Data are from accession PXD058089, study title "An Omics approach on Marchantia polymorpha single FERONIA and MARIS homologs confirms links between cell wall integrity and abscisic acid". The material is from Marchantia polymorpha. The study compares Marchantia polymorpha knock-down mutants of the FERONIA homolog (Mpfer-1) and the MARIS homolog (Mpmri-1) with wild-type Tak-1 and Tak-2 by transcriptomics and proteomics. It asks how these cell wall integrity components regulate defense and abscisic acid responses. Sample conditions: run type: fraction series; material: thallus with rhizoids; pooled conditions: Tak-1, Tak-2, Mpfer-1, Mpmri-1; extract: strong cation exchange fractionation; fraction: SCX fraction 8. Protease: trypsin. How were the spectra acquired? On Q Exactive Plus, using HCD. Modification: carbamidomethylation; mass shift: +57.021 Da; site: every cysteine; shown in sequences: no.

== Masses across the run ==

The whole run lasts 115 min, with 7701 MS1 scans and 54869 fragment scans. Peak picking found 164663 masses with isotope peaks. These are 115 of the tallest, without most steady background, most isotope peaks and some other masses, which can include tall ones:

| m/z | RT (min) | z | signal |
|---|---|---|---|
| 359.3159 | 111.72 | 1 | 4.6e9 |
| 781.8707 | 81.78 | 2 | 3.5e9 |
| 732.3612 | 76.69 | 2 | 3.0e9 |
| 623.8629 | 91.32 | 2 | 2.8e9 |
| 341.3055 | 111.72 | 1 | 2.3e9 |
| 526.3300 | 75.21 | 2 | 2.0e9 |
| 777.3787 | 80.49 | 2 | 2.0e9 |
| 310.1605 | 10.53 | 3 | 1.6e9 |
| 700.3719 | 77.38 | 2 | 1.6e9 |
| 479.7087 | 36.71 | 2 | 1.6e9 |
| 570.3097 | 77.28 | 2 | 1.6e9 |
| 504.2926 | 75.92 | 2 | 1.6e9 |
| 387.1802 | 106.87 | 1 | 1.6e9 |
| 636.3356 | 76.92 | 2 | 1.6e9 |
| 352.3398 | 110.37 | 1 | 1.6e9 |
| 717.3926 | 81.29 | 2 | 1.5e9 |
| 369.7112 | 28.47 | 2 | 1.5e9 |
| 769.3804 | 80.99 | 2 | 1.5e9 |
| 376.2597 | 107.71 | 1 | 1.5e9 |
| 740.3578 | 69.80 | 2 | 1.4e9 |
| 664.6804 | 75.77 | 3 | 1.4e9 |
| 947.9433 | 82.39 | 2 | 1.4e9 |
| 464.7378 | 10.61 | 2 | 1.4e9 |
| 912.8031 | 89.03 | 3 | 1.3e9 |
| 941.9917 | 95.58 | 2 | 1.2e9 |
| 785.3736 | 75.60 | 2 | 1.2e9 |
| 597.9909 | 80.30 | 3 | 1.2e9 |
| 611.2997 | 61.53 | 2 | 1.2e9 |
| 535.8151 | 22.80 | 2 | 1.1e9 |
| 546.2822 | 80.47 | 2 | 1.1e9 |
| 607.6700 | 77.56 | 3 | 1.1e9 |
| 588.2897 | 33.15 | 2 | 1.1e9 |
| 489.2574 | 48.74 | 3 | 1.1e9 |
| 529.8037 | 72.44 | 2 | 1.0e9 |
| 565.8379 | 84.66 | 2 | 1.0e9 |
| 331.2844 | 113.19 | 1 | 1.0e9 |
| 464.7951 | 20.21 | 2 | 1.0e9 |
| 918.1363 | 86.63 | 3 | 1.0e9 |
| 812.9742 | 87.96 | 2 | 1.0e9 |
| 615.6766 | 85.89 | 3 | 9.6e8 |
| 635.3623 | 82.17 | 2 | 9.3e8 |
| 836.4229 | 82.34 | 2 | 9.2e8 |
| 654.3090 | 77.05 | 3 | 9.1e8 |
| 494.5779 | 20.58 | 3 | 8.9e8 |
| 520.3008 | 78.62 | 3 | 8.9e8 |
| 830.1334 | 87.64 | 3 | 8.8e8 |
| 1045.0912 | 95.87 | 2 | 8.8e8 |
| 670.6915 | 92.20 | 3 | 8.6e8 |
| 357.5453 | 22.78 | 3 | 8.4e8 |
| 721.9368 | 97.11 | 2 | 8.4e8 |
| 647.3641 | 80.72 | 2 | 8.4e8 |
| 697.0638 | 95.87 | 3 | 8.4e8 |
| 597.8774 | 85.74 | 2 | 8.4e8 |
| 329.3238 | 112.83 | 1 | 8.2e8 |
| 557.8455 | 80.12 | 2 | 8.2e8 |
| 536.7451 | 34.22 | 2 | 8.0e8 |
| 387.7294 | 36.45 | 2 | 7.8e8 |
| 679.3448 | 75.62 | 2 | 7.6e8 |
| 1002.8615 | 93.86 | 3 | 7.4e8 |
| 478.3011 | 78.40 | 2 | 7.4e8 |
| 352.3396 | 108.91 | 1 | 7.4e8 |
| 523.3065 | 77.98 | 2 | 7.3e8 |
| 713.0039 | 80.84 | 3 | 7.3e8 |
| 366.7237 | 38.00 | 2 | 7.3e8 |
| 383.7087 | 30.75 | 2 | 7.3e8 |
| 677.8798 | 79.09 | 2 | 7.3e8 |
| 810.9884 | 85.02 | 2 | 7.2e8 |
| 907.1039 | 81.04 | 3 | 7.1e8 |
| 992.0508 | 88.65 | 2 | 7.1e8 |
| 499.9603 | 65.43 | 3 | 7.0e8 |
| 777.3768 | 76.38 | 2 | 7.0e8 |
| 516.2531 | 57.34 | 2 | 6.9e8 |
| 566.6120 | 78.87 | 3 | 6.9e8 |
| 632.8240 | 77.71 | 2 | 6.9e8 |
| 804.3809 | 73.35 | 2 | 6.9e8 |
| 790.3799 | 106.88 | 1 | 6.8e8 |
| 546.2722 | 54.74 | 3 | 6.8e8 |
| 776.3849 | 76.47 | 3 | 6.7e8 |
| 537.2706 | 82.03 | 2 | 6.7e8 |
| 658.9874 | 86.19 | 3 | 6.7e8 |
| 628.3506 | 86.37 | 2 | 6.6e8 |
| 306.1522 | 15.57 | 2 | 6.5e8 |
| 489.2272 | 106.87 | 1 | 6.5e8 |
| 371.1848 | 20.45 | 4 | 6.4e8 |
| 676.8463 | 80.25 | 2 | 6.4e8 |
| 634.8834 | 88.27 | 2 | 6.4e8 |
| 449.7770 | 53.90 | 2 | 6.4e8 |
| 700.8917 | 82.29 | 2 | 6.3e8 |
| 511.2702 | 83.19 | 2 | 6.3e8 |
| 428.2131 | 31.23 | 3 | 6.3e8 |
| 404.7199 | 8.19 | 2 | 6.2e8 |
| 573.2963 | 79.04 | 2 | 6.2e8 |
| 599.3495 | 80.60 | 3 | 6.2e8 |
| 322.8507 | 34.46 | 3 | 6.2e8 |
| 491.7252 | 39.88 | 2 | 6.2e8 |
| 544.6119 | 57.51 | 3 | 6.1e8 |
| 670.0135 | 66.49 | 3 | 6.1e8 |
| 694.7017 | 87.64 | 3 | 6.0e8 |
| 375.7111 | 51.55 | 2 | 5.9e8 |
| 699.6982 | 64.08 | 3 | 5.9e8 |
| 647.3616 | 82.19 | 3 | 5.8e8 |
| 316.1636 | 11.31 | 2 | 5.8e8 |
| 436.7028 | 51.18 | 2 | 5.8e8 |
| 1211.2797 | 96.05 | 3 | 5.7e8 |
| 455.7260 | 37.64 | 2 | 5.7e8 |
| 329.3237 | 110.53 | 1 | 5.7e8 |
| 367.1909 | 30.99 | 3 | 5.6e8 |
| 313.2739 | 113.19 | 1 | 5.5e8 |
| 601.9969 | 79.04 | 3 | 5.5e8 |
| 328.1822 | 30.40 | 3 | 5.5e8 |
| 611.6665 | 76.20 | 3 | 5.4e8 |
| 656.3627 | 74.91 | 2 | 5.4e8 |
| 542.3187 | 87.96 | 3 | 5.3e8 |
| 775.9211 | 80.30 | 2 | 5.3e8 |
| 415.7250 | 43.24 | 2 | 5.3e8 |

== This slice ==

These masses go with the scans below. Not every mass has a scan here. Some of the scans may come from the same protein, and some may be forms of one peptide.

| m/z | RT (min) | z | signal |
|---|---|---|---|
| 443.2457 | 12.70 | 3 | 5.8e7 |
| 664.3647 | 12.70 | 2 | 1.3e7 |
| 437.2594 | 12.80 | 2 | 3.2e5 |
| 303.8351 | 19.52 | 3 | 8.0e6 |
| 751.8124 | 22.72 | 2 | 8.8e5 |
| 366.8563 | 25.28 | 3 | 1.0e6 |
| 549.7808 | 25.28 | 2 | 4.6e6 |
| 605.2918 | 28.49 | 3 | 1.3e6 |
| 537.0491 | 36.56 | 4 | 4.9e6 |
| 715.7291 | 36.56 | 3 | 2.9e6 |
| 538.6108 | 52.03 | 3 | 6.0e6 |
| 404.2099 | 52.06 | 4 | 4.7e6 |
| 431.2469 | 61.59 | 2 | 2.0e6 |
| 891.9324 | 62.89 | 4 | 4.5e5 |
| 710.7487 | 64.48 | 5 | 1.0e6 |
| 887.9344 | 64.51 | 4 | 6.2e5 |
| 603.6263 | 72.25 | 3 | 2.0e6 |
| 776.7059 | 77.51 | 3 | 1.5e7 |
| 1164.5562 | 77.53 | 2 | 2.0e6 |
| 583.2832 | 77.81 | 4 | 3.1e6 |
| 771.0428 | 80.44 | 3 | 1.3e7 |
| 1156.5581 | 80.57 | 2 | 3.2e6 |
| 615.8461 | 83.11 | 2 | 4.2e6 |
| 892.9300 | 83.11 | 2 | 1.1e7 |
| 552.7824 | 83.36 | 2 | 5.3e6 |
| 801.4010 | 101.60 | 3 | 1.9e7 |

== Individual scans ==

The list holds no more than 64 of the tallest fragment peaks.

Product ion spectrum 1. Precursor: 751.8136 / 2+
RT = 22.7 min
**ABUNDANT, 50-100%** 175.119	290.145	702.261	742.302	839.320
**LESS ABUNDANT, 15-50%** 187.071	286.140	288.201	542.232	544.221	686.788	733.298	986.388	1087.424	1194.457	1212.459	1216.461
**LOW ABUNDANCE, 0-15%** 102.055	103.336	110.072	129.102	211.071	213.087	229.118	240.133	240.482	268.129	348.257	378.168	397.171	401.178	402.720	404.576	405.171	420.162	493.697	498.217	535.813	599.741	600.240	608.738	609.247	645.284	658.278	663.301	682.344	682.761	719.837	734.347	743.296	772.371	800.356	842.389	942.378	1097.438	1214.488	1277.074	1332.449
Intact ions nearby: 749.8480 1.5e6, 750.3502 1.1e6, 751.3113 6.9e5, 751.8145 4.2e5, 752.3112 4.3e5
Annotation: 175.119 (y1 +R), 290.145 (y2 +D), 405.171 (y3 +D), 542.232 (y4 +H), 702.261 (y5 +C), 839.320 (y6 +H), 420.162 (y6 2+), 986.388 (y7 +F), 493.697 (y7 2+), 1087.424 (y8 +T), 544.221 (y8 2+), 608.738 (y9 2+ +E), 658.278 (y10 2+ +V), 686.788 (y11 2+ +G), 187.071 (b2 +EG), 286.140 (b3 +V), 663.301 (b6 +ETF), 800.356 (b7 +H), 1097.438 (b9 +CH), 1212.459 (b10 +D), 599.741 (y9-H2O 2+), 268.129 (b3-H2O), 397.171 (b4-H2O), 498.217 (b5-H2O), 645.284 (b6-H2O), 942.378 (b8-H2O), 1194.457 (b10-H2O), 102.055 (a1), 742.302 (precursor-H2O 2+), 229.118 (VE internal), 378.168 (ETF internal), 110.072 (imm H), 600.240 (y9-H2O 2+ 13C)
Sequences that fit:
* EGVETFHCHDDR with an M+1 precursor (prob. 99%)
Source protein: Gfo/Idh/MocA-like oxidoreductase N-terminal domain-containing protein (AXG93_673s1390, A0A176WKX9)

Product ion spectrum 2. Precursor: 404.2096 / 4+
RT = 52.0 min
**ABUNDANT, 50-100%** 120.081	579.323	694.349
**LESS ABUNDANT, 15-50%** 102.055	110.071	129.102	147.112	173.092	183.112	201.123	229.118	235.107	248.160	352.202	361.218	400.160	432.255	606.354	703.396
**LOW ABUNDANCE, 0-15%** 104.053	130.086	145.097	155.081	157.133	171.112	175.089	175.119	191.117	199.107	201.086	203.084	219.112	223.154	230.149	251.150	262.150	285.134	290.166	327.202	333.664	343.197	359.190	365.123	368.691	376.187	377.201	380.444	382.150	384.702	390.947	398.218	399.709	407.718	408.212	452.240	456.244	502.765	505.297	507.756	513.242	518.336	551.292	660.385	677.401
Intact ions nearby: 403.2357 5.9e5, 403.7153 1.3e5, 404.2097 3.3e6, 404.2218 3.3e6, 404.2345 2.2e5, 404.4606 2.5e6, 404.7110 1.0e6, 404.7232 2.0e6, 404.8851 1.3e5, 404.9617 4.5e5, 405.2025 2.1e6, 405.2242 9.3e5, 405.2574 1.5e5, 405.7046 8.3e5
Annotation: 147.112 (y1 +K), 248.160 (y2 +T), 377.201 (y3 +E), 505.297 (y4 +K), 703.396 (y6 +PT), 352.202 (y6 2+), 452.240 (y8 2+ +AE), 502.765 (y9 2+ +T), 551.292 (y10 2+ +P), 400.160 (b3 +DFH), 513.242 (b4 +L), 129.102 (y1-H2O), 130.086 (y1-NH3), 230.149 (y2-H2O), 359.190 (y3-H2O), 343.197 (y6-H2O 2+), 407.718 (y7-H2O 2+), 408.212 (y7-NH3 2+), 382.150 (b3-H2O), 235.107 (a2), 399.709 (precursor-H2O 4+), 327.202 (PTK internal), 398.218 (FHL internal), 456.244 (EPTK internal), 102.055 (imm E), 110.071 (imm H), 120.081 (imm F)
Sequences that fit:
* DFHLPTAEPTKETK (prob. 99%)
Source protein: C2H2-type domain-containing protein (AXG93_93s1050, A0A176WS62)

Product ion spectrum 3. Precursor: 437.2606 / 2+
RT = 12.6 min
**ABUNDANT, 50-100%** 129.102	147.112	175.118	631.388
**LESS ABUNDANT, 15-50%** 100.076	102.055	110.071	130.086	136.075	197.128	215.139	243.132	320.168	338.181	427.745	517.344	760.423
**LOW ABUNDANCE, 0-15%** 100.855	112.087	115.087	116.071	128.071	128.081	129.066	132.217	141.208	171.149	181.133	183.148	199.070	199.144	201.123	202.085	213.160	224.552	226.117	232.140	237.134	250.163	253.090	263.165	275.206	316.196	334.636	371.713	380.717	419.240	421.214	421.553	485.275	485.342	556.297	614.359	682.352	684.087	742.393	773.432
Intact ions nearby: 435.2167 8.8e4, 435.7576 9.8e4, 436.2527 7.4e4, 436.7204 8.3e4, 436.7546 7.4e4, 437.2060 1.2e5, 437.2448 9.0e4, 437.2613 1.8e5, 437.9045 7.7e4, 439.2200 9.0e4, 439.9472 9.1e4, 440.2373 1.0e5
Annotation: 147.112 (y1 +K), 517.344 (y4 +KKN), 631.388 (y5 +N), 316.196 (y5 2+), 760.423 (y6 +E), 380.717 (y6 2+), 243.132 (b2 +LE), 485.275 (b4 +NK), 129.102 (y1-H2O), 130.086 (y1-NH3), 614.359 (y5-NH3), 371.713 (y6-H2O 2+), 215.139 (a2), 102.055 (imm E)
Sequences that fit:
* LENKKNK (prob. 85%)
Source protein: Uncharacterized protein (Mp_6g12650, A0AAF6BRD0)

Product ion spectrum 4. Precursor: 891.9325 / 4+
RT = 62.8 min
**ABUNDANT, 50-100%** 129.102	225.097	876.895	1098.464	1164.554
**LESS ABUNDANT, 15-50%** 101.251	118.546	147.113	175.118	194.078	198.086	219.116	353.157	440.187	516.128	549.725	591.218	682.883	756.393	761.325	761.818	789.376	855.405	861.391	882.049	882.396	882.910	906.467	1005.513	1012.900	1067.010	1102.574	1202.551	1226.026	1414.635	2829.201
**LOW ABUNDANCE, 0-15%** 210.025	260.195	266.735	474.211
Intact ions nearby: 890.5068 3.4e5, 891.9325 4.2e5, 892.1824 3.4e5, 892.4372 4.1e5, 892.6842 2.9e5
Annotation: 175.118 (y1 +R), 1098.464 (y9), 549.725 (y9 2+), 876.895 (y17 2+), 1202.551 (b10), 756.393 (b13 2+ +PIV), 906.467 (b17 2+), 1005.513 (b19 2+ +PT), 219.116 (a2)
Sequences that fit:
* M[Oxidation]VEKEPQKSEPIVAASAPTAAGSAVPHDDGDTWR with an M+1 precursor (prob. 55%)
Source protein: C2H2-type domain-containing protein (AXG93_93s1050, A0A176WS62), if the peptide is right

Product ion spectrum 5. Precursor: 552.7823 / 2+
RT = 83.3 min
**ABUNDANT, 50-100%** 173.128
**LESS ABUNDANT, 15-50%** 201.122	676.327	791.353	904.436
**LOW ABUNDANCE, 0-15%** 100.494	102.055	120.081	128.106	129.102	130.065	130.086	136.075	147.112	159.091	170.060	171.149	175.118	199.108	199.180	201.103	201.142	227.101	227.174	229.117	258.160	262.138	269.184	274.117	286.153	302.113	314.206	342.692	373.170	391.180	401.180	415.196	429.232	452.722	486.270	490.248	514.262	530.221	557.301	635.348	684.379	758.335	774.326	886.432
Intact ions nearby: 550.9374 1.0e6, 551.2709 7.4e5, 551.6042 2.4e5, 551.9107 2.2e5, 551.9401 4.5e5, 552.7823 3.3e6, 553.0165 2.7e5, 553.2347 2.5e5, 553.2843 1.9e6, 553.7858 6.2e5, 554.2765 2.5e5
Annotation: 147.112 (y1 +K), 262.138 (y2 +D), 391.180 (y3 +E), 490.248 (y4 +V), 676.327 (y5 +W), 791.353 (y6 +D), 904.436 (y7 +I), 452.722 (y7 2+), 201.122 (b2 +SL), 314.206 (b3 +I), 429.232 (b4 +D), 129.102 (y1-H2O), 130.086 (y1-NH3), 373.170 (y3-H2O), 774.326 (y6-NH3), 886.432 (y7-H2O), 173.128 (a2), 199.180 (LI-CO internal), 227.174 (LI internal), 229.117 (ID internal), 258.160 (WV-CO internal), 274.117 (DW-CO internal), 286.153 (WV internal), 302.113 (DW internal), 401.180 (DWV internal), 415.196 (IDW internal), 514.262 (IDWV internal), 530.221 (DWVE internal), 102.055 (imm E), 159.091 (imm W)
Sequences that fit:
* SLIDWVEDK (prob. 99%)
Source protein: Uncharacterized protein (AXG93_2139s1290, A0A176WMV1)

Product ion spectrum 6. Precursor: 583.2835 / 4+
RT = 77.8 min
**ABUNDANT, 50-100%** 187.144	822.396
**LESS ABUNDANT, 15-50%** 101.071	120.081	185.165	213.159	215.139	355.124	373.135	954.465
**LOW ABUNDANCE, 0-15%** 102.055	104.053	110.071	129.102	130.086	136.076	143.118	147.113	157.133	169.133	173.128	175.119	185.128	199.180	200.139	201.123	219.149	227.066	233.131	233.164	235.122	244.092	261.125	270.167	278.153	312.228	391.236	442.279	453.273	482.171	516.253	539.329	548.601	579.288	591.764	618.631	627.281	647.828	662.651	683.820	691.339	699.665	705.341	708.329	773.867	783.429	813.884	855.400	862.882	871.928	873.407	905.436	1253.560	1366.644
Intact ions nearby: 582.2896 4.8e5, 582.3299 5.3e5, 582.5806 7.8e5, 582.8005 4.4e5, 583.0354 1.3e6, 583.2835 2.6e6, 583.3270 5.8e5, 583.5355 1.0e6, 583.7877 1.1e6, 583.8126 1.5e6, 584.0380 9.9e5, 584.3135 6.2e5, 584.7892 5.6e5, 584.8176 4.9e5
Annotation: 147.113 (y1 +K), 278.153 (y2 +M), 391.236 (y3 +I), 647.828 (y11 2+), 705.341 (y12 2+ +D), 773.867 (y13 2+ +H), 516.253 (y13 3+), 822.396 (y14 2+ +P), 548.601 (y14 3+), 871.928 (y15 2+ +V), 662.651 (y17 3+ +DQ), 215.139 (b2 +TL), 129.102 (y1-H2O), 130.086 (y1-NH3), 261.125 (y2-NH3), 813.884 (y14-NH3 2+), 187.144 (a2), 157.133 (AI-CO internal), 185.128 (AI internal), 244.092 (DQ internal), 355.124 (EDQ-H2O internal), 373.135 (EDQ internal), 101.071 (imm Q), 102.055 (imm E), 104.053 (imm M), 110.071 (imm H)
Sequences that fit:
* TLEDQVPHDTDRDTIMAIMK with an M+1 precursor (prob. 95%)
Source protein: Protein kinase domain-containing protein (Mp_4g16690, A0AAF6BAL1)

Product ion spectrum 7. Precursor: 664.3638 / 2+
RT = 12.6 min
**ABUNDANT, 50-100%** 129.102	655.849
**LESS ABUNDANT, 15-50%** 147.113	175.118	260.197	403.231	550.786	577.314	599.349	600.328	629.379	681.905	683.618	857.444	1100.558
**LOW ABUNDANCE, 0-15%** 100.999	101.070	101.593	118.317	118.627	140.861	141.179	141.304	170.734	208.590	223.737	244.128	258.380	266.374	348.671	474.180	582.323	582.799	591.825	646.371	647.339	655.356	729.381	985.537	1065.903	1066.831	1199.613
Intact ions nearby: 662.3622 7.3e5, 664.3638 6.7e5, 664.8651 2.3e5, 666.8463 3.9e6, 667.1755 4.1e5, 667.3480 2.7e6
Annotation: 147.113 (y1 +K), 260.197 (y2 +L), 599.349 (y5 +PQN), 857.444 (y7 +EE), 985.537 (y8 +K), 1100.558 (y9 +D), 550.786 (y9 2+), 1199.613 (y10 +V), 600.328 (b5), 729.381 (b6 +E), 129.102 (y1-H2O), 582.323 (b5-H2O), 582.799 (b10-NH3 2+), 655.356 (precursor-H2O 2+), 655.849 (precursor-NH3 2+), 244.128 (DK internal), 101.070 (imm Q)
Sequences that fit:
* KVDKEEPQNLK (prob. 99%)
Source protein: C2H2-type domain-containing protein (AXG93_93s1050, A0A176WS62)

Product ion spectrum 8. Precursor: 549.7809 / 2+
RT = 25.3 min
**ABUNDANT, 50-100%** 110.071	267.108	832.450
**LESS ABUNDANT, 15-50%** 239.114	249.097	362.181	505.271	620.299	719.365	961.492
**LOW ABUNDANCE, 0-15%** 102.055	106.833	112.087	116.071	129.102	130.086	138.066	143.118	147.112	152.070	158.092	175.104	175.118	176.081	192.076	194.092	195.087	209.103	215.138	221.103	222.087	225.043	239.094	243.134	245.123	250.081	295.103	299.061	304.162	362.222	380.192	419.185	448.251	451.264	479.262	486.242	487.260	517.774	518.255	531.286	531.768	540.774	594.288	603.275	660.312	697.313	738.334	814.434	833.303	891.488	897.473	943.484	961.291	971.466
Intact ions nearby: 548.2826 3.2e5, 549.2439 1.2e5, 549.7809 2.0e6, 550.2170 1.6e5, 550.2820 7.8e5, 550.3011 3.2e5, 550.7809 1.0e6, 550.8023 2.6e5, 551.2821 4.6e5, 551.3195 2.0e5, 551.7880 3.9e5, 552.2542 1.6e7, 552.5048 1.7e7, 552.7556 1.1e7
Annotation: 175.118 (y1 +R), 448.251 (y4 +SVS), 505.271 (y5 +G), 620.299 (y6 +N[Deamidated]), 719.365 (y7 +V), 832.450 (y8 +L), 961.492 (y9 +E), 267.108 (b2 +HE), 380.192 (b3 +L), 479.262 (b4 +V), 594.288 (b5 +N[Deamidated]), 738.334 (b7 +GS), 158.092 (y1-NH3), 245.123 (y2-NH3), 487.260 (y5-H2O), 603.275 (y6-NH3), 814.434 (y8-H2O), 943.484 (y9-H2O), 249.097 (b2-H2O), 362.181 (b3-H2O), 239.114 (a2), 451.264 (a4), 540.774 (precursor-H2O 2+), 215.138 (EL-CO internal), 243.134 (EL internal), 102.055 (imm E), 110.071 (imm H), 112.087 (imm R-NH3)
Sequences that fit:
* HELVN[Deamidated]GSVSR (prob. 99%)
Source protein: C2H2-type domain-containing protein (AXG93_93s1050, A0A176WS62)

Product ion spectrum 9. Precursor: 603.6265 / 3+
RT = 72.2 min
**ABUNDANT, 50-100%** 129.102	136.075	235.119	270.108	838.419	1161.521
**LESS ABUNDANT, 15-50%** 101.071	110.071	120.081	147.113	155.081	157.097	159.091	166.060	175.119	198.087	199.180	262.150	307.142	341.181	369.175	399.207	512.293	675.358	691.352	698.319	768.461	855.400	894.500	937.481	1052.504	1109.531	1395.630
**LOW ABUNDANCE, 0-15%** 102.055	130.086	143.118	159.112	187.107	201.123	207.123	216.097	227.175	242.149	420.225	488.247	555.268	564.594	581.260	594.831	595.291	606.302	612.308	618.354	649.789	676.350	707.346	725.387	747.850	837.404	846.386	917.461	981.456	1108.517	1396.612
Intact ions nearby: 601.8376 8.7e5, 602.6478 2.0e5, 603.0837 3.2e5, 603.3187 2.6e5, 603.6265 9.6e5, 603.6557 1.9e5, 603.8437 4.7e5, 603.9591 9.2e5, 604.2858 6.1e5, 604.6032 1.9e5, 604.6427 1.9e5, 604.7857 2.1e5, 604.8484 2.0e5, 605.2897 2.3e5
Annotation: 147.113 (y1 +K), 307.142 (y2 +C), 420.225 (y3 +I), 606.302 (y4 +W), 1161.521 (y9), 581.260 (y9 2+), 649.789 (y10 2+ +H), 1395.630 (y11 +P), 698.319 (y11 2+), 747.850 (y12 2+ +V), 855.400 (y15 2+ +GSA), 157.097 (b2 +VG), 130.086 (y1-NH3), 846.386 (y15-H2O 2+), 129.102 (a2), 198.087 (GSA-H2O internal), 216.097 (GSA internal), 110.071 (imm H), 159.091 (imm W)
Sequences that fit:
* VGSAVPHPDDDIWICK (prob. 99%)
Source protein: C2H2-type domain-containing protein (AXG93_93s1050, A0A176WS62)

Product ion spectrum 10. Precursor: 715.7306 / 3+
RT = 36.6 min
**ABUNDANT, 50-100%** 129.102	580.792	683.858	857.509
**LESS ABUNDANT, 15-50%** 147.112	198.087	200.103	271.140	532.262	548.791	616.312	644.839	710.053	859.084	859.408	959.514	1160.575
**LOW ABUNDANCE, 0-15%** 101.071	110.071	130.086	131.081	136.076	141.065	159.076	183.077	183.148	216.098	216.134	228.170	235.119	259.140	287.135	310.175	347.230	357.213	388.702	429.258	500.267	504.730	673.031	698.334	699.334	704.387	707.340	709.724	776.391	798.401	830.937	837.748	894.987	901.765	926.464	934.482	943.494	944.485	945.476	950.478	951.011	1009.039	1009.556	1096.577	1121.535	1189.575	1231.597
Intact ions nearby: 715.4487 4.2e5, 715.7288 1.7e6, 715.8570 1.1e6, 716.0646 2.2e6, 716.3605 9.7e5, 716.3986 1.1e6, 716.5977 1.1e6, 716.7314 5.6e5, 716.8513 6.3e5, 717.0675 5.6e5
Annotation: 147.112 (y1 +K), 347.230 (y3 +SL), 857.509 (y9), 429.258 (y9 2+), 830.937 (y16 2+), 894.987 (y17 2+ +K), 959.514 (y18 2+ +E), 1009.039 (y19 2+ +V), 673.031 (y19 3+), 228.170 (b2 +KV), 357.213 (b3 +E), 1160.575 (b10), 580.792 (b10 2+), 644.839 (b11 2+ +K), 943.494 (b18 2+), 129.102 (y1-H2O), 130.086 (y1-NH3), 934.482 (b18-H2O 2+), 709.724 (precursor-H2O 3+), 710.053 (precursor-NH3 3+), 101.071 (imm Q)
Sequences that fit:
* KVEKEETQTSKPSAALASLK (prob. 90%)
Source protein: C2H2-type domain-containing protein (AXG93_93s1050, A0A176WS62)

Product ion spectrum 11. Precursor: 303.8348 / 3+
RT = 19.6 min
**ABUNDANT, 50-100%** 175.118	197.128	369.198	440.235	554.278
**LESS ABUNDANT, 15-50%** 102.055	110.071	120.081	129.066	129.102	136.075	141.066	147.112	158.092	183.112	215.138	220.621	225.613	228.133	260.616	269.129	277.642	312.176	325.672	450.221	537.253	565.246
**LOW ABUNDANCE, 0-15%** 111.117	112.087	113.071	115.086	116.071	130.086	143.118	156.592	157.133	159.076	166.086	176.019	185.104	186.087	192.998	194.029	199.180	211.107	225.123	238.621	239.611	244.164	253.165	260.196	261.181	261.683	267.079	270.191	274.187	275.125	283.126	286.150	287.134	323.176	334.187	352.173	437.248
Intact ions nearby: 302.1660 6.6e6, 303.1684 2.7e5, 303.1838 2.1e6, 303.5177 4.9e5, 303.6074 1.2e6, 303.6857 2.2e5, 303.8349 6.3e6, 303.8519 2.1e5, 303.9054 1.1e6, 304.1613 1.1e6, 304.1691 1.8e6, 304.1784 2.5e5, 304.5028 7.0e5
Annotation: 175.118 (y1 +R), 312.176 (y2 +H), 156.592 (y2 2+), 369.198 (y3 +G), 185.104 (y3 2+), 440.235 (y4 +A), 220.621 (y4 2+), 554.278 (y5 +N), 277.642 (y5 2+), 334.187 (y6 2+ +L), 158.092 (y1-NH3), 352.173 (y3-NH3), 537.253 (y5-NH3), 269.129 (y5-NH3 2+), 325.672 (y6-NH3 2+), 225.123 (b2-H2O), 102.055 (a1), 215.138 (a2), 129.066 (AG internal), 186.087 (NA internal), 228.133 (LN internal), 110.071 (imm H), 112.087 (imm R-NH3)
Sequences that fit:
* ELLNAGHR (prob. 99%)
Source protein: Rhodanese domain-containing protein (Mp_4g18210, A0AAF6BB66)

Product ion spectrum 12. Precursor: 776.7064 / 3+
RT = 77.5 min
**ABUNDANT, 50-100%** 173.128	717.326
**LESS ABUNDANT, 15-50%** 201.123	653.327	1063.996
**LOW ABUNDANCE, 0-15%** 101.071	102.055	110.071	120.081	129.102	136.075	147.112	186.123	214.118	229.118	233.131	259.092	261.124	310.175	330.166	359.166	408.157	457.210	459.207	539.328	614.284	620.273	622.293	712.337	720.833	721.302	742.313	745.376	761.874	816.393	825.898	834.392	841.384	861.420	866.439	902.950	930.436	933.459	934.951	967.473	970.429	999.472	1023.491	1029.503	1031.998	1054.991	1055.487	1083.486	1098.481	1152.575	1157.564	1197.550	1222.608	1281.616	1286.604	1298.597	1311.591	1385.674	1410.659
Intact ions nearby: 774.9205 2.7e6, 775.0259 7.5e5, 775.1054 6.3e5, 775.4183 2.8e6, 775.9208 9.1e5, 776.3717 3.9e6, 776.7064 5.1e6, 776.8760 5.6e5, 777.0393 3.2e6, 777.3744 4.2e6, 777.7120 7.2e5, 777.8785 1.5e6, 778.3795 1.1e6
Annotation: 147.112 (y1 +K), 310.175 (y2 +Y), 457.210 (y3 +M[Oxidation]), 620.273 (y4 +Y), 717.326 (y5 +P), 359.166 (y5 2+), 816.393 (y6 +V), 930.436 (y7 +N), 1029.503 (y8 +V), 1157.564 (y10 +GA), 1286.604 (y11 +E), 1385.674 (y12 +V), 761.874 (y13 2+ +H), 825.898 (y15 2+ +AG), 861.420 (y16 2+ +A), 934.951 (y17 2+ +F), 999.472 (y18 2+ +E), 1063.996 (y19 2+ +E), 201.123 (b2 +TV), 330.166 (b3 +E), 459.207 (b4 +E), 614.284 (b12 2+), 1298.597 (b13 +A), 129.102 (y1-H2O), 653.327 (y5-CH4SO), 866.439 (y7-CH4SO), 1222.608 (y11-CH4SO), 902.950 (y17-CH4SO 2+), 967.473 (y18-CH4SO 2+), 1031.998 (y19-CH4SO 2+), 1054.991 (y19-H2O 2+), 1055.487 (y19-NH3 2+), 1023.491 (b10-H2O), 173.128 (a2), 186.123 (VN-CO internal), 214.118 (VN internal), 229.118 (VE internal), 259.092 (EE internal), 261.124 (PY internal), 408.157 (PYM[Oxidation] internal), 102.055 (imm E), 110.071 (imm H), 120.081 (imm F), 136.075 (imm Y)
Sequences that fit:
* TVEEFAAGHVEGAVNVPYM[Oxidation]YK with an M+1 precursor (prob. 99%)
Source protein: Rhodanese domain-containing protein (Mp_4g18210, A0AAF6BB66)

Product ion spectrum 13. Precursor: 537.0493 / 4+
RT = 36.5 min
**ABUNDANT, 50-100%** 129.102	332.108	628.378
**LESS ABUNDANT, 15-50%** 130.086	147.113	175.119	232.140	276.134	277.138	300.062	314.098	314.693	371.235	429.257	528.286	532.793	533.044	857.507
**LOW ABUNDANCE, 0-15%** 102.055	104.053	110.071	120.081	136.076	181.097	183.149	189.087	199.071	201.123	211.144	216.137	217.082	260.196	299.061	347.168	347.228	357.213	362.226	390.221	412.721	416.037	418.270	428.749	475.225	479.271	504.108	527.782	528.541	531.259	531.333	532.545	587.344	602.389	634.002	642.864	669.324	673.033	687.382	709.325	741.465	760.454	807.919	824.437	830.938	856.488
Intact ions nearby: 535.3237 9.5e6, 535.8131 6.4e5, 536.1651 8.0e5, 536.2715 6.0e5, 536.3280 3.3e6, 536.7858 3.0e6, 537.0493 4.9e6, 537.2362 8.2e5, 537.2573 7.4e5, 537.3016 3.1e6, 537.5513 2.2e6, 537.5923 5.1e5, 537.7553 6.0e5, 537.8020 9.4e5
The same neutral mass as scan 10, at another charge and at about the same time. Shared peaks include scan 10's b3, y1, y3, y9, y9 2+, y16 2+ and y19 3+.
Annotation: 147.113 (y1 +K), 260.196 (y2 +L), 347.228 (y3 +S), 418.270 (y4 +A), 602.389 (y6 +AL), 760.454 (y8 +SA), 857.507 (y9 +P), 429.257 (y9 2+), 587.344 (y12 2+ +TSK), 830.938 (y16 2+), 673.033 (y19 3+ +VEK), 357.213 (b3 +KVE), 807.919 (b15 2+), 129.102 (y1-H2O), 130.086 (y1-NH3), 201.123 (y4-NH3 2+), 642.864 (y13-NH3 2+), 211.144 (b2-NH3), 532.545 (precursor-H2O 4+), 532.793 (precursor-NH3 4+), 102.055 (imm E), 533.044 (precursor-NH3 4+ 13C)
Sequences that fit:
* KVEKEETQTSKPSAALASLK (prob. 99%)
Source protein: C2H2-type domain-containing protein (AXG93_93s1050, A0A176WS62)
Likely also present: DTDLPLKDR, 2+, precursor 536.79. Ions: 175.119 (y1), 217.082 (b2), 332.108 (b3), 628.378 (y5), 741.465 (y6), 856.488 (y7)

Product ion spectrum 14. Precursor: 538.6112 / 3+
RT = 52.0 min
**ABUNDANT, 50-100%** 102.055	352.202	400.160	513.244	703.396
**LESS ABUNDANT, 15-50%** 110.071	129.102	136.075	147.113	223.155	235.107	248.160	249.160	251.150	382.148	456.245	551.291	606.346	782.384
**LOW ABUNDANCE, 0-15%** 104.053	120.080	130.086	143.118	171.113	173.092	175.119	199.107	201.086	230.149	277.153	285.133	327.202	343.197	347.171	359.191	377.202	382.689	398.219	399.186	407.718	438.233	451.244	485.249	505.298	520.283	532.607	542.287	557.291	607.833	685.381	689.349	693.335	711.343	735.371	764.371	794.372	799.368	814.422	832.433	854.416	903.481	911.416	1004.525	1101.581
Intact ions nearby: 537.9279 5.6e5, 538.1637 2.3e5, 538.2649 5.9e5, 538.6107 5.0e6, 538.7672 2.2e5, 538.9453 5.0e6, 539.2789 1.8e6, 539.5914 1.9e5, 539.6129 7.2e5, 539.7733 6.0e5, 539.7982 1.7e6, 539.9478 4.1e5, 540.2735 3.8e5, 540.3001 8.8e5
Same neutral mass as scan 2, in a different charge state and at about the same time. The peaks in common include that scan's b4, y1, y2, y3, y4, y6, y6 2+ and y10 2+.
Annotation: 147.113 (y1 +K), 248.160 (y2 +T), 377.202 (y3 +E), 505.298 (y4 +K), 606.346 (y5 +T), 703.396 (y6 +P), 352.202 (y6 2+), 832.433 (y7 +E), 903.481 (y8 +A), 1004.525 (y9 +T), 1101.581 (y10 +P), 551.291 (y10 2+), 607.833 (y11 2+ +L), 451.244 (y12 3+ +H), 400.160 (b3 +DFH), 513.244 (b4 +L), 711.343 (b6 +PT), 782.384 (b7 +A), 911.416 (b8 +E), 129.102 (y1-H2O), 130.086 (y1-NH3), 230.149 (y2-H2O), 359.191 (y3-H2O), 685.381 (y6-H2O), 343.197 (y6-H2O 2+), 814.422 (y7-H2O), 407.718 (y7-H2O 2+), 542.287 (y10-H2O 2+), 382.148 (b3-H2O), 693.335 (b6-H2O), 347.171 (b6-H2O 2+), 764.371 (b7-H2O), 382.689 (b7-H2O 2+), 235.107 (a2), 485.249 (a4), 532.607 (precursor-H2O 3+), 171.113 (PT-CO internal), 173.092 (TA internal), 199.107 (PT internal), 201.086 (AE internal), 223.155 (HL-CO internal), 251.150 (HL internal), 285.133 (FH internal), 327.202 (PTK internal), 398.219 (FHL internal), 399.186 (PTAE internal), 456.245 (EPTK internal), 557.291 (PTKET internal), 102.055 (imm E), 110.071 (imm H), 120.080 (imm F)
Sequences that fit:
* DFHLPTAEPTKETK (prob. 99%)
Source protein: C2H2-type domain-containing protein (AXG93_93s1050, A0A176WS62)

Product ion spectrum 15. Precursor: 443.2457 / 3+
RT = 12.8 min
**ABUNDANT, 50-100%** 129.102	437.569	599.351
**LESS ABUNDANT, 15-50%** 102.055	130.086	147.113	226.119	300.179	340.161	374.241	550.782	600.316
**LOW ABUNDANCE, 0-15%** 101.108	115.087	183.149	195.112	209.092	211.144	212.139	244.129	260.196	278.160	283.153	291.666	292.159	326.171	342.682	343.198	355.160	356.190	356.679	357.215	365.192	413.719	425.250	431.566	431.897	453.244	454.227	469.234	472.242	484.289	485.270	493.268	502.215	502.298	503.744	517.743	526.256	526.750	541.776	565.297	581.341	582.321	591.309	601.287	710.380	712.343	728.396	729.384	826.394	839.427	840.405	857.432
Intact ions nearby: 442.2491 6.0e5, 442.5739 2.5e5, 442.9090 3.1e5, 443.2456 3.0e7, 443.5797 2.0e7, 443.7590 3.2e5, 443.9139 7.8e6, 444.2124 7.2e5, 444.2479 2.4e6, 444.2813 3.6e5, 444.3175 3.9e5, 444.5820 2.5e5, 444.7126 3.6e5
The same neutral mass as scan 7, in a different charge state and at about the same time. Shared peaks include scan 7's b6, y1, y2, y5, y7 and y9 2+.
Annotation: 147.113 (y1 +K), 260.196 (y2 +L), 374.241 (y3 +N), 502.298 (y4 +Q), 599.351 (y5 +P), 300.179 (y5 2+), 728.396 (y6 +E), 857.432 (y7 +E), 493.268 (y8 2+ +K), 550.782 (y9 2+ +D), 600.316 (y10 2+ +V), 343.198 (b3 +KVD), 729.384 (b6 +KEE), 365.192 (b6 2+), 413.719 (b7 2+ +P), 591.309 (b10 2+ +QNL), 129.102 (y1-H2O), 130.086 (y1-NH3), 357.215 (y3-NH3), 484.289 (y4-H2O), 485.270 (y4-NH3), 710.380 (y6-H2O), 839.427 (y7-H2O), 840.405 (y7-NH3), 541.776 (y9-H2O 2+), 211.144 (b2-NH3), 326.171 (b3-NH3), 582.321 (b5-H2O), 291.666 (b5-H2O 2+), 292.159 (b5-NH3 2+), 712.343 (b6-NH3), 356.190 (b6-H2O 2+), 356.679 (b6-NH3 2+), 469.234 (b8-NH3 2+), 526.256 (b9-NH3 2+), 101.108 (a1), 437.569 (precursor-NH3 3+), 226.119 (PQ internal), 244.129 (DK internal), 340.161 (PQN internal), 355.160 (EPQ internal), 453.244 (PQNL internal), 472.242 (VDKE internal), 502.215 (DKEE internal), 102.055 (imm E)
Sequences that fit:
* KVDKEEPQNLK (prob. 99%)
Source protein: C2H2-type domain-containing protein (AXG93_93s1050, A0A176WS62)

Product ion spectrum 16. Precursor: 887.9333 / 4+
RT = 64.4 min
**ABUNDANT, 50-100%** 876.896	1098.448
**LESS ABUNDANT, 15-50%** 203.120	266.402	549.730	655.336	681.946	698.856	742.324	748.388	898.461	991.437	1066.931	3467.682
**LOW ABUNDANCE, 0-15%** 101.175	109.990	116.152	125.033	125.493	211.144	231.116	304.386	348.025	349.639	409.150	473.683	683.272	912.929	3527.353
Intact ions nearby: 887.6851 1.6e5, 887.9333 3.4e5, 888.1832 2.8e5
Annotation: 1098.448 (y9), 549.730 (y9 2+), 742.324 (y14 2+), 876.896 (y17 2+ +PTA), 991.437 (y20 2+ +ASA), 231.116 (b2 +MV), 698.856 (b12 2+), 748.388 (b13 2+ +V), 898.461 (b17 2+), 203.120 (a2), 211.144 (PI internal)
Sequences that fit:
* MVEKEPQKSEPIVAASAPTAAGSAVPHDDGDTWR with an M+1 precursor (prob. 60%)
Source protein: C2H2-type domain-containing protein (AXG93_93s1050, A0A176WS62), if the peptide is right

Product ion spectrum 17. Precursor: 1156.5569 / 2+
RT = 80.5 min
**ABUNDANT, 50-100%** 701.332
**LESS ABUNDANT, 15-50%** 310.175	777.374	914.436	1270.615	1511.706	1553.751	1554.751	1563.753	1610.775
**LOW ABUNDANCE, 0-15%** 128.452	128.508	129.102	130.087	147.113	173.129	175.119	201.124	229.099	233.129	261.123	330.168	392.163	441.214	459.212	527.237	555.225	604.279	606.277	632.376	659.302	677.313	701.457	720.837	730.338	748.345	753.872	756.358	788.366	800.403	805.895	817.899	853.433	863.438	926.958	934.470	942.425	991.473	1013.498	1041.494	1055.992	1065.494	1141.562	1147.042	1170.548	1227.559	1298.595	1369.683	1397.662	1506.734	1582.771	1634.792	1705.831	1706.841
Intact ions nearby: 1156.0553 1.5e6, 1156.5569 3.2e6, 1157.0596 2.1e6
Annotation: 147.113 (y1 +K), 310.175 (y2 +Y), 441.214 (y3 +M), 604.279 (y4 +Y), 701.332 (y5 +P), 800.403 (y6 +V), 914.436 (y7 +N), 1013.498 (y8 +V), 1141.562 (y10 +GA), 1270.615 (y11 +E), 1369.683 (y12 +V), 1506.734 (y13 +H), 753.872 (y13 2+), 1563.753 (y14 +G), 1634.792 (y15 +A), 817.899 (y15 2+), 1705.831 (y16 +A), 853.433 (y16 2+), 926.958 (y17 2+ +F), 991.473 (y18 2+ +E), 1055.992 (y19 2+ +E), 201.124 (b2 +TV), 330.168 (b3 +E), 459.212 (b4 +E), 606.277 (b5 +F), 677.313 (b6 +A), 748.345 (b7 +A), 942.425 (b9 +GH), 1041.494 (b10 +V), 1170.548 (b11 +E), 1227.559 (b12 +G), 1298.595 (b13 +A), 1397.662 (b14 +V), 1511.706 (b15 +N), 756.358 (b15 2+), 1610.775 (b16 +V), 805.895 (b16 2+), 129.102 (y1-H2O), 130.087 (y1-NH3), 659.302 (b6-H2O), 730.338 (b7-H2O), 173.129 (a2), 1582.771 (a16), 1147.042 (precursor-H2O 2+), 233.129 (PY-CO internal), 261.123 (PY internal), 392.163 (PYM internal), 555.225 (PYMY internal), 1706.841 (y16 13C)
Sequences that fit:
* TVEEFAAGHVEGAVNVPYMYK with an M+1 precursor (prob. 99%)
Source protein: Rhodanese domain-containing protein (Mp_4g18210, A0AAF6BB66)

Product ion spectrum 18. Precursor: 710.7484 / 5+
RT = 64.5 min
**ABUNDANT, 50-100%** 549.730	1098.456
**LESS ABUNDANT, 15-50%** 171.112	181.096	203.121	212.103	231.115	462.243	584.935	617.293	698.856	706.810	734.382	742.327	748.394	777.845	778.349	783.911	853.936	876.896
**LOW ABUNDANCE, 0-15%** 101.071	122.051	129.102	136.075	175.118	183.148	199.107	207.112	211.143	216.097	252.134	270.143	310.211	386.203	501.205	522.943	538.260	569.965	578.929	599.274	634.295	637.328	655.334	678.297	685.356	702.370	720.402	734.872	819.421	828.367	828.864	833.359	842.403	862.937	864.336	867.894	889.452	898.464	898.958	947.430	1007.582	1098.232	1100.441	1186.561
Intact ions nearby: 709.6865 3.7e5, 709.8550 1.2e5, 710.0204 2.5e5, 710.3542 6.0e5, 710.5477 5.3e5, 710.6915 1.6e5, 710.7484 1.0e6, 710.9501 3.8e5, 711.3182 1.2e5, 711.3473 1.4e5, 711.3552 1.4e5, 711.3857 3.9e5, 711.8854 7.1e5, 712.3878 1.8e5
Annotation: 175.118 (y1 +R), 462.243 (y3 +TW), 634.295 (y5 +GD), 864.336 (y7 +DD), 501.205 (y8 2+ +H), 1098.456 (y9 +P), 549.730 (y9 2+), 678.297 (y12 2+ +SAV), 706.810 (y13 2+ +G), 742.327 (y14 2+ +A), 777.845 (y15 2+ +A), 828.367 (y16 2+ +T), 876.896 (y17 2+ +P), 584.935 (y17 3+), 231.115 (b2 +MV), 617.293 (b5 +EKE), 842.403 (b7 +PQ), 1186.561 (b10 +KSE), 698.856 (b12 2+ +PI), 748.394 (b13 2+ +V), 783.911 (b14 2+ +A), 522.943 (b14 3+), 819.421 (b15 2+ +A), 862.937 (b16 2+ +S), 898.464 (b17 2+ +A), 867.894 (y17-H2O 2+), 853.936 (b16-H2O 2+), 889.452 (b17-H2O 2+), 203.121 (a2), 171.112 (VA internal), 181.096 (PT-H2O internal), 183.148 (PI-CO internal), 199.107 (PT internal), 211.143 (PI internal), 216.097 (AGS internal), 252.134 (APT-H2O internal), 270.143 (APT internal), 310.211 (PIV internal), 101.071 (imm Q), 778.349 (y15 2+ 13C), 828.864 (y16 2+ 13C), 898.958 (b17 2+ 13C)
Sequences that fit:
* MVEKEPQKSEPIVAASAPTAAGSAVPHDDGDTWR with an M+2 precursor (prob. 99%)
Source protein: C2H2-type domain-containing protein (AXG93_93s1050, A0A176WS62)

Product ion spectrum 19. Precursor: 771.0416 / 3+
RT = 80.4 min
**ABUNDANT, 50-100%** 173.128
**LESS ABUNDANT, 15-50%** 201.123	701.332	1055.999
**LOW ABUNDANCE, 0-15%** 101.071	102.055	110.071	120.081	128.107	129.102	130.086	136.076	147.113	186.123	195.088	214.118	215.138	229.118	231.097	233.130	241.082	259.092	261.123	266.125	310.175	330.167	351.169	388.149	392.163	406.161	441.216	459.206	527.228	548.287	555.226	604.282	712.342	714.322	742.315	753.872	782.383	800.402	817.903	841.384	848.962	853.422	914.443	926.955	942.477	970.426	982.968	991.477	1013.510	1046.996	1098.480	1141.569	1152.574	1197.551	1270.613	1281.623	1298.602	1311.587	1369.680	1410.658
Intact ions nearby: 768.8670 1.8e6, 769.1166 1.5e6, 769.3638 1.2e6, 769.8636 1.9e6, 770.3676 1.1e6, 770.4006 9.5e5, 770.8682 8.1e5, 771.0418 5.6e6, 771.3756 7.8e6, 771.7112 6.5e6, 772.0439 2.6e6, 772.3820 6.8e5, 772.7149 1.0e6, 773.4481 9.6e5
Annotation: 147.113 (y1 +K), 310.175 (y2 +Y), 441.216 (y3 +M), 604.282 (y4 +Y), 701.332 (y5 +P), 351.169 (y5 2+), 800.402 (y6 +V), 914.443 (y7 +N), 1013.510 (y8 +V), 1141.569 (y10 +GA), 1270.613 (y11 +E), 1369.680 (y12 +V), 753.872 (y13 2+ +H), 782.383 (y14 2+ +G), 817.903 (y15 2+ +A), 853.422 (y16 2+ +A), 926.955 (y17 2+ +F), 991.477 (y18 2+ +E), 1055.999 (y19 2+ +E), 201.123 (b2 +TV), 330.167 (b3 +E), 459.206 (b4 +E), 1298.602 (b13), 129.102 (y1-H2O), 130.086 (y1-NH3), 982.968 (y18-NH3 2+), 1046.996 (y19-H2O 2+), 173.128 (a2), 186.123 (VN-CO internal), 195.088 (GH internal), 214.118 (VN internal), 229.118 (VE internal), 231.097 (EE-CO internal), 233.130 (PY-CO internal), 241.082 (EE-H2O internal), 259.092 (EE internal), 261.123 (PY internal), 266.125 (AGH internal), 388.149 (EEF-H2O internal), 392.163 (PYM internal), 406.161 (EEF internal), 555.226 (PYMY internal), 102.055 (imm E), 110.071 (imm H), 120.081 (imm F), 136.076 (imm Y)
Sequences that fit:
* TVEEFAAGHVEGAVNVPYMYK (prob. 99%)
Source protein: Rhodanese domain-containing protein (Mp_4g18210, A0AAF6BB66)

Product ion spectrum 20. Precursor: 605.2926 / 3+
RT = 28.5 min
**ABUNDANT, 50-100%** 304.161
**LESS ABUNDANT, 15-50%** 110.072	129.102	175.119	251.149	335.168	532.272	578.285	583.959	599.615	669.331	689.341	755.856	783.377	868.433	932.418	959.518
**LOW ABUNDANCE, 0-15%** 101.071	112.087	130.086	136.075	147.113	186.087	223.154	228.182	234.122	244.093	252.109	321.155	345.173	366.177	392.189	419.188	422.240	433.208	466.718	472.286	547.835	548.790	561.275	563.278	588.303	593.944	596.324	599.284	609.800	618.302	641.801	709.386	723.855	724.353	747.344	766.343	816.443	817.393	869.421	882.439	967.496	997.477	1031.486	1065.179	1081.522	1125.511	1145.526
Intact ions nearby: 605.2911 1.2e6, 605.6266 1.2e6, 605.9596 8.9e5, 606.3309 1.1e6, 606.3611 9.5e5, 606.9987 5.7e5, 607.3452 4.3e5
Annotation: 175.119 (y1 +R), 304.161 (y2 +E), 419.188 (y3 +D), 532.272 (y4 +L), 669.331 (y5 +H), 335.168 (y5 2+), 783.377 (y6 +N), 392.189 (y6 2+), 882.439 (y7 +V), 997.477 (y8 +D), 1125.511 (y9 +Q), 563.278 (y9 2+), 561.275 (b5), 618.302 (b6 +G), 689.341 (b7 +A), 345.173 (b7 2+), 817.393 (b8 +Q), 932.418 (b9 +D), 466.718 (b9 2+), 1031.486 (b10 +V), 1145.526 (b11 +N), 641.801 (b12 2+ +H), 755.856 (b14 2+ +LD), 766.343 (y6-NH3), 433.208 (y7-NH3 2+), 967.496 (b10-CH4SO), 747.344 (b14-NH3 2+), 228.182 (a2), 583.959 (precursor-CH4SO 3+), 599.284 (precursor-H2O 3+), 599.615 (precursor-NH3 3+), 223.154 (HL-CO internal), 244.093 (QD internal), 251.149 (HL internal), 252.109 (NH internal), 366.177 (HLD internal), 101.071 (imm Q), 110.072 (imm H), 112.087 (imm R-NH3)
Sequences that fit:
* RVM[Oxidation]ASGAQDVNHLDER (prob. 99%)
Source protein: Gfo/Idh/MocA-like oxidoreductase N-terminal domain-containing protein (AXG93_673s1390, A0A176WKX9)

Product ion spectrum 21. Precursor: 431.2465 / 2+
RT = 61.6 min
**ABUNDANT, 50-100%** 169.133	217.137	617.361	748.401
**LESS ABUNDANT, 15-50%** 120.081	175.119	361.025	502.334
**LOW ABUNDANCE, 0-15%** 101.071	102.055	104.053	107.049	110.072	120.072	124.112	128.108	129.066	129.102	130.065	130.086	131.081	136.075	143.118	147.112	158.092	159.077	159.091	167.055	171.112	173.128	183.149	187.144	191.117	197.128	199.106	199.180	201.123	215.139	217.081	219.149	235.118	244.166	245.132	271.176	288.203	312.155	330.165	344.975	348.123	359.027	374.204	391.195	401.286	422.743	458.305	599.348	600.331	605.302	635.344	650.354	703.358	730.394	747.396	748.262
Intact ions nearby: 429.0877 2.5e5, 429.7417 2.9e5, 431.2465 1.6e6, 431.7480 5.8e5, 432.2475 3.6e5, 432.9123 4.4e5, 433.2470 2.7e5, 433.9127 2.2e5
Annotation: 175.119 (y1 +R), 288.203 (y2 +L), 401.286 (y3 +L), 502.334 (y4 +T), 617.361 (y5 +D), 748.401 (y6 +M), 245.132 (b2 +IM), 158.092 (y1-NH3), 271.176 (y2-NH3), 599.348 (y5-H2O), 600.331 (y5-NH3), 730.394 (y6-H2O), 217.137 (a2), 187.144 (TL-CO internal), 197.128 (TL-H2O internal), 215.139 (TL internal), 217.081 (DT internal), 312.155 (DTL-H2O internal), 330.165 (DTL internal), 348.123 (MDT internal), 104.053 (imm M)
Sequences that fit:
* IMDTLLR (prob. 98%)
Source protein: Protein kinase domain-containing protein (Mp_4g16690, A0AAF6BAL1)

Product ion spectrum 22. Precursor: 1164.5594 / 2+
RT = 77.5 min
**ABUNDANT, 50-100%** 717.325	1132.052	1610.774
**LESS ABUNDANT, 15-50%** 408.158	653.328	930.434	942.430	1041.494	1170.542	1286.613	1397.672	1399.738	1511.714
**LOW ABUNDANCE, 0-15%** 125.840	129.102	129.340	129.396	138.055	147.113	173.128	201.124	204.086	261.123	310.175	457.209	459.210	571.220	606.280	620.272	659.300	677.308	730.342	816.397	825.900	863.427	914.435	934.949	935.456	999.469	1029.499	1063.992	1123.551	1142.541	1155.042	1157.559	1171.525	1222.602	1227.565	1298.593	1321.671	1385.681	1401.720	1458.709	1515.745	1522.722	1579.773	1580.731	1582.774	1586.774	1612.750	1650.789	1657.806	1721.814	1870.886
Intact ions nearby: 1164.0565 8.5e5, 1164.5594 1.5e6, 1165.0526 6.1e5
Annotation: 147.113 (y1 +K), 310.175 (y2 +Y), 457.209 (y3 +M[Oxidation]), 620.272 (y4 +Y), 717.325 (y5 +P), 816.397 (y6 +V), 930.434 (y7 +N), 1029.499 (y8 +V), 1157.559 (y10 +GA), 1286.613 (y11 +E), 1385.681 (y12 +V), 1522.722 (y13 +H), 1579.773 (y14 +G), 1650.789 (y15 +A), 825.900 (y15 2+), 1721.814 (y16 +A), 934.949 (y17 2+ +F), 999.469 (y18 2+ +E), 1063.992 (y19 2+ +E), 201.124 (b2 +TV), 459.210 (b4 +EE), 606.280 (b5 +F), 677.308 (b6 +A), 942.430 (b9 +AGH), 1041.494 (b10 +V), 1170.542 (b11 +E), 1227.565 (b12 +G), 1298.593 (b13 +A), 1397.672 (b14 +V), 1511.714 (b15 +N), 1610.774 (b16 +V), 1870.886 (b18 +PY), 129.102 (y1-H2O), 653.328 (y5-CH4SO), 1222.602 (y11-CH4SO), 1321.671 (y12-CH4SO), 1515.745 (y14-CH4SO), 659.300 (b6-H2O), 730.342 (b7-H2O), 173.128 (a2), 914.435 (a9), 1142.541 (a11), 1582.774 (a16), 1132.052 (precursor-CH4SO 2+), 1155.042 (precursor-H2O 2+), 261.123 (PY internal), 408.158 (PYM[Oxidation] internal), 571.220 (PYM[Oxidation]Y internal), 935.456 (y17 2+ 13C)
Sequences that fit:
* TVEEFAAGHVEGAVNVPYM[Oxidation]YK with an M+1 precursor (prob. 99%)
Source protein: Rhodanese domain-containing protein (Mp_4g18210, A0AAF6BB66)

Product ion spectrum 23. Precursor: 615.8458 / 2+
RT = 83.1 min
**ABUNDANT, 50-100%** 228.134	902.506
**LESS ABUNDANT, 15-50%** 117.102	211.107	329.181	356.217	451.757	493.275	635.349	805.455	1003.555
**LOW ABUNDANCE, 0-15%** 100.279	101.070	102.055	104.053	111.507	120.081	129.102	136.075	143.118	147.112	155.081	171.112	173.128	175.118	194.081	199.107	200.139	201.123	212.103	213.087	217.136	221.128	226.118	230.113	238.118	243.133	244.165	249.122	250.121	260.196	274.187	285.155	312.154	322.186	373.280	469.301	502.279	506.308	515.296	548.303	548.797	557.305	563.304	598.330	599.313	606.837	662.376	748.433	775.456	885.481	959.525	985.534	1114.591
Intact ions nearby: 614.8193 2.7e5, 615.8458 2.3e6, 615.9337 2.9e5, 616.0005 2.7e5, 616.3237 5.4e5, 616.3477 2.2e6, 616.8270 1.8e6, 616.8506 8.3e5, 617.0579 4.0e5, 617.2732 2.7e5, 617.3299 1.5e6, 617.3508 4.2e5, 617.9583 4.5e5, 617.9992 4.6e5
Annotation: 175.118 (y1 +R), 322.186 (y2 +F), 506.308 (y4 +AL), 635.349 (y5 +E), 748.433 (y6 +I), 805.455 (y7 +G), 902.506 (y8 +P), 451.757 (y8 2+), 1003.555 (y9 +T), 502.279 (y9 2+), 228.134 (b2 +VQ), 329.181 (b3 +T), 885.481 (y8-NH3), 493.275 (y9-H2O 2+), 1114.591 (y10-NH3), 557.305 (y10-H2O 2+), 211.107 (b2-NH3), 312.154 (b3-NH3), 200.139 (a2), 606.837 (precursor-H2O 2+), 143.118 (GI-CO internal), 155.081 (PG internal), 171.112 (GI internal), 199.107 (TP internal), 212.103 (QT-H2O internal), 230.113 (QT internal), 243.133 (IE internal), 101.070 (imm Q), 102.055 (imm E), 120.081 (imm F)
Sequences that fit:
* VQTPGIEALFR (prob. 99%)
Source protein: Protein kinase domain-containing protein (Mp_4g16690, A0AAF6BAL1)

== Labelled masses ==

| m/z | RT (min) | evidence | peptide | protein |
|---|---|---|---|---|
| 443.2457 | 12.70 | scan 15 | KVDKEEPQNLK | C2H2-type domain-containing protein (A0A176WS62) |
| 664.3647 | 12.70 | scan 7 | KVDKEEPQNLK | C2H2-type domain-containing protein (A0A176WS62) |
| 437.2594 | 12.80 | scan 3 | LENKKNK | Uncharacterized protein (A0AAF6BRD0) |
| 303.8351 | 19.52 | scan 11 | ELLNAGHR | Rhodanese domain-containing protein (A0AAF6BB66) |
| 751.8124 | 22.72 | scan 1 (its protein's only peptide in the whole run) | EGVETFHCHDDR with an M+1 precursor | Gfo/Idh/MocA-like oxidoreductase N-terminal domain-containing protein (A0A176WKX9) (rests on one peptide) |
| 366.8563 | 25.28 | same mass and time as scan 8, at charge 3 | HELVN[Deamidated]GSVSR | C2H2-type domain-containing protein (A0A176WS62) |
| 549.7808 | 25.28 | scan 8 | HELVN[Deamidated]GSVSR | C2H2-type domain-containing protein (A0A176WS62) |
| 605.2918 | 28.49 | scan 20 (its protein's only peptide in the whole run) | RVM[Oxidation]ASGAQDVNHLDER | Gfo/Idh/MocA-like oxidoreductase N-terminal domain-containing protein (A0A176WKX9) (rests on one peptide) |
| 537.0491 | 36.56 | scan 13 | KVEKEETQTSKPSAALASLK | C2H2-type domain-containing protein (A0A176WS62) |
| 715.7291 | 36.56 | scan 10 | KVEKEETQTSKPSAALASLK | C2H2-type domain-containing protein (A0A176WS62) |
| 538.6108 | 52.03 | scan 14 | DFHLPTAEPTKETK | C2H2-type domain-containing protein (A0A176WS62) |
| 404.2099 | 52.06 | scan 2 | DFHLPTAEPTKETK | C2H2-type domain-containing protein (A0A176WS62) |
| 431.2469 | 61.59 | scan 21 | IMDTLLR | Protein kinase domain-containing protein (A0AAF6BAL1) |
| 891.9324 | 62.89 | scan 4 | M[Oxidation]VEKEPQKSEPIVAASAPTAAGSAVPHDDGDTWR with an M+1 precursor (uncertain) | C2H2-type domain-containing protein (A0A176WS62), if the peptide is right |
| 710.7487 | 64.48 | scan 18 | MVEKEPQKSEPIVAASAPTAAGSAVPHDDGDTWR with an M+2 precursor | C2H2-type domain-containing protein (A0A176WS62) |
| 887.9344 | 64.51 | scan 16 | MVEKEPQKSEPIVAASAPTAAGSAVPHDDGDTWR with an M+1 precursor (uncertain) | C2H2-type domain-containing protein (A0A176WS62), if the peptide is right |
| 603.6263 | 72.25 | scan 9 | VGSAVPHPDDDIWICK | C2H2-type domain-containing protein (A0A176WS62) |
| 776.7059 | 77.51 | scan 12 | TVEEFAAGHVEGAVNVPYM[Oxidation]YK with an M+1 precursor | Rhodanese domain-containing protein (A0AAF6BB66) |
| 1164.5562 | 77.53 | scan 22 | TVEEFAAGHVEGAVNVPYM[Oxidation]YK with an M+1 precursor | Rhodanese domain-containing protein (A0AAF6BB66) |
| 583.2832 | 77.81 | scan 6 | TLEDQVPHDTDRDTIMAIMK with an M+1 precursor | Protein kinase domain-containing protein (A0AAF6BAL1) |
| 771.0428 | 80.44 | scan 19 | TVEEFAAGHVEGAVNVPYMYK | Rhodanese domain-containing protein (A0AAF6BB66) |
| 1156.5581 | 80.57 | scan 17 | TVEEFAAGHVEGAVNVPYMYK with an M+1 precursor | Rhodanese domain-containing protein (A0AAF6BB66) |
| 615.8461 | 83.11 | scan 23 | VQTPGIEALFR | Protein kinase domain-containing protein (A0AAF6BAL1) |
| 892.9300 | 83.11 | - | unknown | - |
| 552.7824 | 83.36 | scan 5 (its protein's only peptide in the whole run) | SLIDWVEDK | Uncharacterized protein (A0A176WMV1) (rests on one peptide) |
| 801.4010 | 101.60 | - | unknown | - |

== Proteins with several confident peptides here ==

- Scans 1 and 20: 2 peptides of Gfo/Idh/MocA-like oxidoreductase N-terminal domain-containing protein (AXG93_673s1390, A0A176WKX9). These scans cover residues 227-242 and 311-322 of its 396 residues.
- Scans 2, 7, 8, 9, 10, 13, 14, 15 and 18: 6 peptides of C2H2-type domain-containing protein (AXG93_93s1050, A0A176WS62). These scans cover residues 195-204, 401-436, 763-773, 949-982 and 1059-1072 of its 1338 residues. Scans 4 and 16 may belong here too.
- Scans 6, 21 and 23: 3 peptides of Protein kinase domain-containing protein (Mp_4g16690, A0AAF6BAL1). These scans cover residues 120-139, 184-194 and 377-383 of its 550 residues.
- Scans 11, 12, 17, 19 and 22: 2 peptides of Rhodanese domain-containing protein (Mp_4g18210, A0AAF6BB66). These scans cover residues 100-107 and 113-133 of its 205 residues.